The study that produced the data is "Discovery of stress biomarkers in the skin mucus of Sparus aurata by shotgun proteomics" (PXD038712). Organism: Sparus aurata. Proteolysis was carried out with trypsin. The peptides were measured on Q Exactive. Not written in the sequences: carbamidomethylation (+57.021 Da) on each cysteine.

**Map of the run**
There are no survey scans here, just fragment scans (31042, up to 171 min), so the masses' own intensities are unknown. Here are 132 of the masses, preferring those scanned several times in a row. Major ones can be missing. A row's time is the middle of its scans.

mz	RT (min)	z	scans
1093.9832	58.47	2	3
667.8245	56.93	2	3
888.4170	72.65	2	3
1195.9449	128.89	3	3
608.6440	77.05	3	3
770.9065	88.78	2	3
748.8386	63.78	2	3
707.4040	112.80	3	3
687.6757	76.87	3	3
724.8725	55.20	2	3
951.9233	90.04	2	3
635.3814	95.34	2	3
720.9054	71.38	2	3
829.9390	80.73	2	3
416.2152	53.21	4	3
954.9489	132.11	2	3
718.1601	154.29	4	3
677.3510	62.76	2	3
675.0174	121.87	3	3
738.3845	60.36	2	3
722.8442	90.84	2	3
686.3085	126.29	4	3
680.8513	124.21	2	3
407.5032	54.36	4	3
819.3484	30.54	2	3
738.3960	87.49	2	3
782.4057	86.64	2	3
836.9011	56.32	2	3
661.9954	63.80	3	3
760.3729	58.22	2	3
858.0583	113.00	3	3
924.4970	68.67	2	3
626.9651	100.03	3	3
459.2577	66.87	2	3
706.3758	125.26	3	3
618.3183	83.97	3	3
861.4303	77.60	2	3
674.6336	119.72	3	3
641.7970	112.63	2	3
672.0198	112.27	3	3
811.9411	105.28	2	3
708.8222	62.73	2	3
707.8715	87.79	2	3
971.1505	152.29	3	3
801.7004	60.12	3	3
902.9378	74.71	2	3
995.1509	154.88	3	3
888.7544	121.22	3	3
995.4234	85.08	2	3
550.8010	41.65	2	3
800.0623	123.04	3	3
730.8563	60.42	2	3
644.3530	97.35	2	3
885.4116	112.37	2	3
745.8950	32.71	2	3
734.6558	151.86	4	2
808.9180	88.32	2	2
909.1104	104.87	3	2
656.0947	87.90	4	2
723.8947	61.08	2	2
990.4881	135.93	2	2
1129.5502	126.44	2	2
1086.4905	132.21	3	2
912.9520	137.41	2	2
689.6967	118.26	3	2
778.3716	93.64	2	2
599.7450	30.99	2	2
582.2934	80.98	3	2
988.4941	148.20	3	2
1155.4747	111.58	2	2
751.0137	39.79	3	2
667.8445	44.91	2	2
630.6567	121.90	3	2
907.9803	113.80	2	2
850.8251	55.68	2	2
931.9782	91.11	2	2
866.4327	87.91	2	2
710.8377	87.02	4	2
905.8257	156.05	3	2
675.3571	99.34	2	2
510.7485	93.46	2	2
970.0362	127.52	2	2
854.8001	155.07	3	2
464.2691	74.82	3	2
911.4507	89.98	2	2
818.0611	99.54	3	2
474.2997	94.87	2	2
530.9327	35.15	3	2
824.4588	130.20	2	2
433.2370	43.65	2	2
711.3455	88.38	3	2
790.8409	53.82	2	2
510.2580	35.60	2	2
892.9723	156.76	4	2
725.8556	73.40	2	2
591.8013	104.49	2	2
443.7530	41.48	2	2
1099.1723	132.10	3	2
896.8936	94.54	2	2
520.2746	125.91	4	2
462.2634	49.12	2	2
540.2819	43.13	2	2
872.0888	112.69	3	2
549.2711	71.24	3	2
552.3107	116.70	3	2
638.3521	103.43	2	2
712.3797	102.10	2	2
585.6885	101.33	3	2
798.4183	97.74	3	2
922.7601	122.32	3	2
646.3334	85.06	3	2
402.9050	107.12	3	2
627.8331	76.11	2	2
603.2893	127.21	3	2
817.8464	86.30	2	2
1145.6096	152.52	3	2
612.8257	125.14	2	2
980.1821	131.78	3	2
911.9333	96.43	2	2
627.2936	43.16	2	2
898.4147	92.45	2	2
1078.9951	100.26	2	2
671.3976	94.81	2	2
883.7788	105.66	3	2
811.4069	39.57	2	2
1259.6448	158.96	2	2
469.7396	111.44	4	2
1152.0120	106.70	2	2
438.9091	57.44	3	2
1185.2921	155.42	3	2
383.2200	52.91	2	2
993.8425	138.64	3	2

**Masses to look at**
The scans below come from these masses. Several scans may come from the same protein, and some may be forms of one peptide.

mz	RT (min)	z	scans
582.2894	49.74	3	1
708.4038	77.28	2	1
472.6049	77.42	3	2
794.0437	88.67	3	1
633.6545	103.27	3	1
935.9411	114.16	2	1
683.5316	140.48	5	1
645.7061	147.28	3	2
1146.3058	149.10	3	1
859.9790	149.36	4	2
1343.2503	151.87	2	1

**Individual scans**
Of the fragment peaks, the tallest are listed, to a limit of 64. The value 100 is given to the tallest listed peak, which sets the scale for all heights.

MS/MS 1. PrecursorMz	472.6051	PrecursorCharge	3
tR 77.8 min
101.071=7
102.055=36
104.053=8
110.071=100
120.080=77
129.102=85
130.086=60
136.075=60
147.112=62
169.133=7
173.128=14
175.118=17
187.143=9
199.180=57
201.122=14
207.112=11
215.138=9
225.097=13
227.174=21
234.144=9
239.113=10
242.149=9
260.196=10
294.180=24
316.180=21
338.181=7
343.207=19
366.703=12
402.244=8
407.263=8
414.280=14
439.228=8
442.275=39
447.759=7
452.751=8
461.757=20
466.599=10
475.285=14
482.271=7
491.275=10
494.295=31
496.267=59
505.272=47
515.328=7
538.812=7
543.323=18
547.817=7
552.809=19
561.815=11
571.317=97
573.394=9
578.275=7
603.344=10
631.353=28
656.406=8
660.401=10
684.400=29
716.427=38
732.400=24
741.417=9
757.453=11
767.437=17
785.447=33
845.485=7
Annotation: 147.112: y1 +K, 294.180: y2 +F, 407.263: y3 +L, 494.295: y4 +S, 631.353: y5 +H, 316.180: y5^2, 732.400: y6 +T, 366.703: y6^2, 845.485: y7 +L, 343.207: b3 +RVS, 442.275: b4 +V, 571.317: b5 +E, 684.400: b6 +L, 785.447: b7 +T, 461.757: b8^2 +H, 505.272: b9^2 +S, 561.815: b10^2 +L, 129.102: y1-H2O, 130.086: y1-NH3, 120.080: b2-NH3^2, 767.437: b7-H2O, 452.751: b8-H2O^2, 496.267: b9-H2O^2, 552.809: b10-H2O^2, 414.280: a4, 543.323: a5, 656.406: a6, 757.453: a7, 466.599: p-H2O^3, 173.128: internal-SL-CO, 187.143: internal-LT-CO, 201.122: internal-SL, 215.138: internal-LT, 225.097: internal-HS, 239.113: internal-TH, 338.181: internal-HSL, 439.228: internal-LTHS, 102.055: imm. E, 110.071: imm. H
Top candidate: RVSVELTHSLFK, 99%
Protein: Junction plakoglobin a (JUP, A0A671TTF4)

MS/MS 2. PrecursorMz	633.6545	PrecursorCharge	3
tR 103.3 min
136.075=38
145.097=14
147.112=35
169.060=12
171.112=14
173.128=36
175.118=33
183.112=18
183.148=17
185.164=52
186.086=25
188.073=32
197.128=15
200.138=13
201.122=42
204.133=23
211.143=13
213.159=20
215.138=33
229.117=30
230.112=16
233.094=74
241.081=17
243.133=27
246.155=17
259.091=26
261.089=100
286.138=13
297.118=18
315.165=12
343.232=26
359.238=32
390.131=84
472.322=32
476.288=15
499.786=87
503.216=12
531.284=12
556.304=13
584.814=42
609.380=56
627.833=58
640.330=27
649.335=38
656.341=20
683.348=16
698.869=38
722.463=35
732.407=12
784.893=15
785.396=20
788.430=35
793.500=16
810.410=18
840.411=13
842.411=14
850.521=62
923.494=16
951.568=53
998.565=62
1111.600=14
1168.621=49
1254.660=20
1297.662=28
Annotation: 175.118: y1 +R, 246.155: y2 +A, 359.238: y3 +L, 472.322: y4 +I, 609.380: y5 +H, 722.463: y6 +L, 793.500: y7 +A, 850.521: y8 +G, 951.568: y9 +T, 476.288: y9^2, 1111.600: y10 +C, 556.304: y10^2, 1168.621: y11 +G, 584.814: y11^2, 1297.662: y12 +E, 649.335: y12^2, 698.869: y13^2 +V, 261.089: b2 +ME, 390.131: b3 +E, 503.216: b4 +I, 640.330: y12-H2O^2, 233.094: a2, 185.164: internal-IV-CO, 201.122: internal-VE-CO, 213.159: internal-IV, 215.138: internal-EI-CO, 229.117: internal-VE, 230.112: internal-TGA, 241.081: internal-EE-H2O, 243.133: internal-EI, 259.091: internal-EE, 286.138: internal-VEG
Top candidate: MEEIVEGCTGALHILAR, 99%
Protein: Junction plakoglobin a (JUP, A0A671TTF4)

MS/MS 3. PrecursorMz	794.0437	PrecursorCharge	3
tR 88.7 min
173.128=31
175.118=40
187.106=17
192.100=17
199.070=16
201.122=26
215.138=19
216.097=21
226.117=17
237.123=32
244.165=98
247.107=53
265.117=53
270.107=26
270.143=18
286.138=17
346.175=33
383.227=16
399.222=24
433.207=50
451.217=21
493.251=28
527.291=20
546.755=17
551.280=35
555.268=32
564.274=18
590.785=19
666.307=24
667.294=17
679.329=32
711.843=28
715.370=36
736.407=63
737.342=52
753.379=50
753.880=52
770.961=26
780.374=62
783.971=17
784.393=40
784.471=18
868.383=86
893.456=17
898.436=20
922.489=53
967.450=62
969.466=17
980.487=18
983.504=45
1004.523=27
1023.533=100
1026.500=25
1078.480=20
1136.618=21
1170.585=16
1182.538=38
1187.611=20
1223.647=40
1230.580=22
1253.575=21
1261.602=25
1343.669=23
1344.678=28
Annotation: 551.280: y4, 666.307: y5 +D, 737.342: y6 +A, 868.383: y7 +M, 967.450: y8 +V, 1182.538: y10 +SQ, 1253.575: y11 +A, 527.291: b4, 784.393: b6 +QE, 898.436: b7 +N, 1026.500: b8 +Q, 564.274: b9^2 +T, 1078.480: y9-NH3, 555.268: b9-H2O^2, 590.785: b10-H2O^2
Top candidate: QRLEQENQTASQVMADFQEK, 99%
Protein: RAD50 double strand break repair protein (RAD50, A0A671V2P3)

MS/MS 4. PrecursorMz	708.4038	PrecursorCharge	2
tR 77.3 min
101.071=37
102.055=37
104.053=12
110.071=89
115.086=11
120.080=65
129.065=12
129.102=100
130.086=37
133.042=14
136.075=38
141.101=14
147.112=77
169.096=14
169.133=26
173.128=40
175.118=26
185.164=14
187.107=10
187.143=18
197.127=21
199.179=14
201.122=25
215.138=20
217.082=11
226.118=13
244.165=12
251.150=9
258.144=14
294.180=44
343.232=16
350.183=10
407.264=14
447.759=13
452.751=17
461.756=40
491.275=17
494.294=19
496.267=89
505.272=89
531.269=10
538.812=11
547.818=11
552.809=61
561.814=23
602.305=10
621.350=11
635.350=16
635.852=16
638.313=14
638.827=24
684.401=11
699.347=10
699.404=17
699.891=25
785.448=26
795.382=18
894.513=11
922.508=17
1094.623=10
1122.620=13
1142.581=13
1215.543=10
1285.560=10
Same neutral mass as scan 1, in a different charge state. Shared peaks include that scan's b7, b8^2, b9^2, b10^2, y1, y2, y3 and y4.
Annotation: 147.112: y1 +K, 294.180: y2 +F, 407.264: y3 +L, 494.294: y4 +S, 684.401: b6, 785.448: b7 +T, 922.508: b8 +H, 461.756: b8^2, 505.272: b9^2 +S, 1122.620: b10 +L, 561.814: b10^2, 635.350: b11^2 +F, 129.102: y1-H2O, 130.086: y1-NH3, 621.350: y11-H2O^2, 452.751: b8-H2O^2, 496.267: b9-H2O^2, 552.809: b10-H2O^2, 894.513: a8, 1094.623: a10, 699.891: p-NH3^2, 169.096: internal-VS-H2O, 173.128: internal-SL-CO, 187.107: internal-VS, 187.143: internal-LT-CO, 197.127: internal-LT-H2O, 201.122: internal-SL, 215.138: internal-LT, 102.055: imm. E, 110.071: imm. H, 120.080: imm. F, 635.852: b11^2 M+1
Top candidate: RVSVELTHSLFK, 99%
Protein: Junction plakoglobin a (JUP, A0A671TTF4)

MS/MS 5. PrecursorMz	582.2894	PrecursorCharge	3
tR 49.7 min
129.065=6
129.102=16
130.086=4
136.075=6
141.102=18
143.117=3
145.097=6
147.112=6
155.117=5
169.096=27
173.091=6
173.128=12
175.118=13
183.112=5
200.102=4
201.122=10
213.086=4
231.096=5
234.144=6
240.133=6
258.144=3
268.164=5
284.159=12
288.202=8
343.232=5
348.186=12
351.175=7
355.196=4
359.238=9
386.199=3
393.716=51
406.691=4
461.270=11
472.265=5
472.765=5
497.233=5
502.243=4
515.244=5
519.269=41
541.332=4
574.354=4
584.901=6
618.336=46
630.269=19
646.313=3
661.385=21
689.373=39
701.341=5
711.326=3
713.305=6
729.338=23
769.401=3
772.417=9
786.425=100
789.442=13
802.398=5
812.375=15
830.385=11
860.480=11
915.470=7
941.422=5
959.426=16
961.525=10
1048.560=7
Annotation: 175.118: y1 +R, 288.202: y2 +L, 359.238: y3 +A, 519.269: y4 +C, 618.336: y5 +V, 689.373: y6 +A, 786.425: y7 +P, 393.716: y7^2, 915.470: y8 +E, 129.065: b2 +AG, 386.199: b4 +EK, 515.244: b5 +E, 630.269: b6 +D, 729.338: b7 +V, 830.385: b8 +T, 959.426: b9 +E, 502.243: y4-NH3, 769.401: y7-NH3, 497.233: b5-H2O, 711.326: b7-H2O, 812.375: b8-H2O, 406.691: b8-H2O^2, 941.422: b9-H2O, 701.341: a7, 141.102: internal-PA-CO, 169.096: internal-PA, 173.128: internal-VT-CO, 183.112: internal-VT-H2O, 201.122: internal-VT, 213.086: internal-TE-H2O, 231.096: internal-TE, 240.133: internal-EK-H2O, 258.144: internal-EK, 268.164: internal-PAV
Top candidate: AGEKEDVTEPAVCALR, 99%
Protein: Junction plakoglobin a (JUP, A0A671TTF4)

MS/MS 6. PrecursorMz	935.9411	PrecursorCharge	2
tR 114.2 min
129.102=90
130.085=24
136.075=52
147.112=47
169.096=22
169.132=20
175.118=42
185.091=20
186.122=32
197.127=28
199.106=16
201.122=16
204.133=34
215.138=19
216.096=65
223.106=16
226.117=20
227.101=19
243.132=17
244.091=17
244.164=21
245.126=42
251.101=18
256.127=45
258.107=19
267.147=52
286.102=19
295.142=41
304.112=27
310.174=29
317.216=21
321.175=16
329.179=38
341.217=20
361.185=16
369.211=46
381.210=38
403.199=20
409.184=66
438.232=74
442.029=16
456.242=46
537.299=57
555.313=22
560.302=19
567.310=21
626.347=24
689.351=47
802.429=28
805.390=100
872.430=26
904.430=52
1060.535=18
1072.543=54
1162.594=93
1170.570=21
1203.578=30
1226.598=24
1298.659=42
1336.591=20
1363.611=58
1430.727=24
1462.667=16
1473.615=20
Annotation: 147.112: y1 +K, 204.133: y2 +G, 317.216: y3 +L, 560.302: y5 +QD, 689.351: y6 +E, 802.429: y7 +L, 1203.578: y11, 1363.611: y12 +C, 1462.667: y13 +V, 295.142: b2 +FF, 409.184: b3 +N, 129.102: y1-H2O, 130.085: y1-NH3, 186.122: y2-H2O, 267.147: a2, 361.185: internal-FNV
Top candidate: FFNVCGSQELEQDLGK, 90%
Protein: RAD50 double strand break repair protein (RAD50, A0A671V2P3)

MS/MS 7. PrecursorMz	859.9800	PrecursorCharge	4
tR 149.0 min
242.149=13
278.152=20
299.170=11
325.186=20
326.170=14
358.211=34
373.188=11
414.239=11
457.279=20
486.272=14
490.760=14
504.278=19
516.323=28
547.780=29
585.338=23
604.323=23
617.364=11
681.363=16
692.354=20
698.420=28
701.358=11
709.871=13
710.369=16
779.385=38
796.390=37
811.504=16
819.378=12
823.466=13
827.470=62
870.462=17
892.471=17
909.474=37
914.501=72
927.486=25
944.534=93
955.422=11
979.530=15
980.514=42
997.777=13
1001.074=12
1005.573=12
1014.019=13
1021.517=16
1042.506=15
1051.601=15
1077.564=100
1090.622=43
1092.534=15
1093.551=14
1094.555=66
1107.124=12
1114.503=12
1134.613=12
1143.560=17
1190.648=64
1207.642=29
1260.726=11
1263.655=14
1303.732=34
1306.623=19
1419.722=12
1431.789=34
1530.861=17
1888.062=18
Annotation: 516.323: y4, 827.470: y7 +PVD, 414.239: y7^2, 914.501: y8 +S, 1077.564: y9 +Y, 1190.648: y10 +L, 1303.732: y11 +L, 1431.789: y12 +Q, 1530.861: y13 +V, 1888.062: y16 +PLF, 944.534: y16^2, 1001.074: y17^2 +I, 1051.601: y18^2 +T, 326.170: b3 +DPI, 796.390: b7, 909.474: b8 +I, 980.514: b9 +A, 490.760: b9^2, 1094.555: b10 +N, 547.780: b10^2, 1207.642: b11 +L, 604.323: b11^2, 1107.124: y19-NH3^2, 1419.722: b13-NH3, 709.871: b13-H2O^2, 242.149: internal-LQ, 299.170: internal-IAN, 325.186: internal-PIN, 358.211: internal-PLF, 457.279: internal-PLFV, 585.338: internal-PLFVQ, 681.363: internal-PINRAE, 698.420: internal-PLFVQL, 710.369: b13-H2O^2 M+1
Top candidate: DPINRAEIANLQTIPLFVQLLYSPVDNVKR, 99%
Protein: Junction plakoglobin a (JUP, A0A671TTF4)

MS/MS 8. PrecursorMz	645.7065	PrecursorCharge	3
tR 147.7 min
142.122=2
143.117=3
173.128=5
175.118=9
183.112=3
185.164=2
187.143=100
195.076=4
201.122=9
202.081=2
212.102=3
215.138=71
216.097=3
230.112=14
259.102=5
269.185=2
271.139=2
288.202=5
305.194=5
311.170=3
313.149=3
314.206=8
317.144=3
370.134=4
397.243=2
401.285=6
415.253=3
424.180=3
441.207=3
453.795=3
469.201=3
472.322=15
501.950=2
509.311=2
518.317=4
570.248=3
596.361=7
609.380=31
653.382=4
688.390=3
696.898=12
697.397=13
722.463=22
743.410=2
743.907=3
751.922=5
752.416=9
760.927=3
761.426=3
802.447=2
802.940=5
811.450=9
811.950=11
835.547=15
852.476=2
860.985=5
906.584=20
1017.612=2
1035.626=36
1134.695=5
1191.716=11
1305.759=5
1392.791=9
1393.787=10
Annotation: 175.118: y1 +R, 288.202: y2 +L, 401.285: y3 +I, 472.322: y4 +A, 609.380: y5 +H, 305.194: y5^2, 722.463: y6 +I, 835.547: y7 +L, 906.584: y8 +A, 453.795: y8^2, 1035.626: y9 +E, 518.317: y9^2, 1134.695: y10 +V, 1191.716: y11 +G, 596.361: y11^2, 1305.759: y12 +N, 653.382: y12^2, 1392.791: y13 +S, 696.898: y13^2, 760.927: y14^2 +Q, 811.450: y15^2 +T, 860.985: y16^2 +V, 215.138: b2 +TL, 314.206: b3 +V, 415.253: b4 +T, 1017.612: y9-H2O, 509.311: y9-H2O^2, 688.390: y13-NH3^2, 751.922: y14-H2O^2, 752.416: y14-NH3^2, 802.447: y15-H2O^2, 802.940: y15-NH3^2, 852.476: y16-NH3^2, 397.243: b4-H2O, 187.143: a2, 173.128: internal-VT-CO, 183.112: internal-VT-H2O, 201.122: internal-VT, 202.081: internal-SN, 212.102: internal-TQ-H2O, 216.097: internal-QS, 230.112: internal-TQ, 259.102: internal-SNG, 271.139: internal-NGV, 317.144: internal-TQS, 697.397: y13^2 M+1, 761.426: y14^2 M+1, 811.950: y15^2 M+1, 1393.787: y13 M+1
Top candidate: TLVTQSNGVEALIHAILR, 99%
Protein: Junction plakoglobin a (JUP, A0A671TTF4)

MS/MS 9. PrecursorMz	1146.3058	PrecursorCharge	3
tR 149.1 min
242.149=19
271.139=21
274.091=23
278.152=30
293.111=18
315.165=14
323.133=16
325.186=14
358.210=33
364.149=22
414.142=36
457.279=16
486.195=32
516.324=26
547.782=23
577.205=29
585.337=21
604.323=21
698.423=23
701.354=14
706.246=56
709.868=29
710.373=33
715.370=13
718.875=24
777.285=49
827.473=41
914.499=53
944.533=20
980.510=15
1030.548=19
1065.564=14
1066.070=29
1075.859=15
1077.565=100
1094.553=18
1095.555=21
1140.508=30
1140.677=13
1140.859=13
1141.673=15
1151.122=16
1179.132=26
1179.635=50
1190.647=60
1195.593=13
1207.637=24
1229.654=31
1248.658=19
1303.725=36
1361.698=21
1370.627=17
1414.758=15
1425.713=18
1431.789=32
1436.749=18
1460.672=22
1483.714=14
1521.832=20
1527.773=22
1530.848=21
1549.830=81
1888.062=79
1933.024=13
Same neutral mass as scan 7, in a different charge state and at about the same time. Recurring here: scan 7's y8, y9, y10, y11, y12, y13, y16 and y16^2.
Annotation: 516.324: y4, 827.473: y7 +PVD, 914.499: y8 +S, 1077.565: y9 +Y, 1190.647: y10 +L, 1303.725: y11 +L, 1431.789: y12 +Q, 1530.848: y13 +V, 1888.062: y16 +PLF, 944.533: y16^2, 980.510: b9, 1094.553: b10 +N, 547.782: b10^2, 1207.637: b11 +L, 604.323: b11^2, 1436.749: b13 +QT, 718.875: b13^2, 1549.830: b14 +I, 1414.758: y12-NH3, 709.868: b13-H2O^2, 1179.635: a11, 1521.832: a14, 242.149: internal-LQ, 325.186: internal-PIN, 358.210: internal-PLF, 457.279: internal-PLFV, 585.337: internal-PLFVQ, 698.423: internal-PLFVQL, 710.373: b13-H2O^2 M+1, 1095.555: b10 M+1
Top candidate: DPINRAEIANLQTIPLFVQLLYSPVDNVKR, 90%
Protein: Junction plakoglobin a (JUP, A0A671TTF4)

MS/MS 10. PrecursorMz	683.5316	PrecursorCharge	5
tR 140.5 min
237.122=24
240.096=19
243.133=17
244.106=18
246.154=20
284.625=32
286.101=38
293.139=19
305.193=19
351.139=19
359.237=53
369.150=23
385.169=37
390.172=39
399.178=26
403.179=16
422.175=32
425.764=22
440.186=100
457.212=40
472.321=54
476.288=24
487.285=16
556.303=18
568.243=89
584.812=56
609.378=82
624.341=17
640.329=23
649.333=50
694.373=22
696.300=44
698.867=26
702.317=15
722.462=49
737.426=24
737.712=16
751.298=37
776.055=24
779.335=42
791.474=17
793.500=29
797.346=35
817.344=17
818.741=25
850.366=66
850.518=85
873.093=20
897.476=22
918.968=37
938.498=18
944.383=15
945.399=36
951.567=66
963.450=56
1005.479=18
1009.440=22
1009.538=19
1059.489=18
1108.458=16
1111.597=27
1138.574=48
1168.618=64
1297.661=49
Compared with scan 2, this peptide measures about 1514.68 Da heavier. The peaks in common include that scan's y9^2, y10, y10^2, y11, y11^2, y12, y12^2 and y13^2.
Annotation: 246.154: y2 +AR, 359.237: y3 +L, 472.321: y4 +I, 609.378: y5 +H, 305.193: y5^2, 722.462: y6 +L, 793.500: y7 +A, 850.518: y8 +G, 425.764: y8^2, 951.567: y9 +T, 476.288: y9^2, 1111.597: y10 +C, 556.303: y10^2, 1168.618: y11 +G, 584.812: y11^2, 1297.661: y12 +E, 649.333: y12^2, 698.867: y13^2 +V, 737.712: y20^3, 776.055: y21^3 +D, 818.741: y22^3 +Q, 873.093: y23^3 +Y, 369.150: b4, 440.186: b5 +A, 568.243: b6 +Q, 284.625: b6^2, 696.300: b7 +Q, 797.346: b8 +T, 399.178: b8^2, 1009.440: b18^2, 640.329: y12-H2O^2, 351.139: b4-H2O, 422.175: b5-H2O, 779.335: b8-H2O, 390.172: b8-H2O^2, 243.133: internal-EI
Top candidate: HGSSAQQTYQDGVRMEEIVEGCTGALHILAR, 99%
Protein: Junction plakoglobin a (JUP, A0A671TTF4)

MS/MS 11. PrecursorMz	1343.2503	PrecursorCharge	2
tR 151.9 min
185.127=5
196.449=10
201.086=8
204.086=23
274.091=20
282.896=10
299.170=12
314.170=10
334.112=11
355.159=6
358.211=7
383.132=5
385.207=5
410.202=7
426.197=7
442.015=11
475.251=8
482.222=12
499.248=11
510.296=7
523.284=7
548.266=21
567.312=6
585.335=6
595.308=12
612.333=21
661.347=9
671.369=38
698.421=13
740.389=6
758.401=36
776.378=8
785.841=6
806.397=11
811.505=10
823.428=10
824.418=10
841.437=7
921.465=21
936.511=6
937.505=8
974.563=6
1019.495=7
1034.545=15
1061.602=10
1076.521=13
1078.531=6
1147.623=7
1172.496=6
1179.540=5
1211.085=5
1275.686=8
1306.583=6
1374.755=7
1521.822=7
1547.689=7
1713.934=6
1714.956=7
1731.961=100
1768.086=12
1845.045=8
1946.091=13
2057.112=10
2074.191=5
Annotation: 475.251: y4, 671.369: y6 +PV, 758.401: y7 +S, 921.465: y8 +Y, 1034.545: y9 +L, 1147.623: y10 +L, 1275.686: y11 +Q, 1374.755: y12 +V, 1521.822: y13 +F, 1731.961: y15 +PL, 1845.045: y16 +I, 1946.091: y17 +T, 201.086: b2 +AE, 314.170: b3 +I, 385.207: b4 +A, 499.248: b5 +N, 612.333: b6 +L, 740.389: b7 +Q, 841.437: b8 +T, 1713.934: y15-H2O, 2057.112: y18-NH3, 482.222: b5-NH3, 595.308: b6-NH3, 823.428: b8-H2O, 824.418: b8-NH3, 936.511: b9-H2O, 185.127: internal-IA, 299.170: internal-IAN, 358.211: internal-PLF, 426.197: internal-PVDN, 585.335: internal-PLFVQ, 698.421: internal-PLFVQL
Top candidate: AEIANLQTIPLFVQLLYSPVDNVK, 99%
Protein: Junction plakoglobin a (JUP, A0A671TTF4)

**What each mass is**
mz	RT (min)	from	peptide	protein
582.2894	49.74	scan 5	AGEKEDVTEPAVCALR	JUP
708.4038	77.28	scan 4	RVSVELTHSLFK	JUP
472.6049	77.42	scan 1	RVSVELTHSLFK	JUP
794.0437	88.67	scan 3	QRLEQENQTASQVMADFQEK	RAD50
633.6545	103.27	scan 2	MEEIVEGCTGALHILAR	JUP
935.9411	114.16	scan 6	FFNVCGSQELEQDLGK	RAD50
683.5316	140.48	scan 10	HGSSAQQTYQDGVRMEEIVEGCTGALHILAR	JUP
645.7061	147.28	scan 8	TLVTQSNGVEALIHAILR	JUP
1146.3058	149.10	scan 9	DPINRAEIANLQTIPLFVQLLYSPVDNVKR	JUP
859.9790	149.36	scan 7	DPINRAEIANLQTIPLFVQLLYSPVDNVKR	JUP
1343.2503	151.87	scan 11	AEIANLQTIPLFVQLLYSPVDNVK	JUP

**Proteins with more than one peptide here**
- Scans 1, 2, 4, 5, 7, 8, 9, 10 and 11: 7 peptides of Junction plakoglobin a (JUP, A0A671TTF4). These scans cover residues 414-447, 528-588 and 649-660 of its 724 residues.
- Scans 3 and 6: 2 peptides of RAD50 double strand break repair protein (RAD50, A0A671V2P3). These scans cover residues 402-421 and 629-644 of its 1312 residues.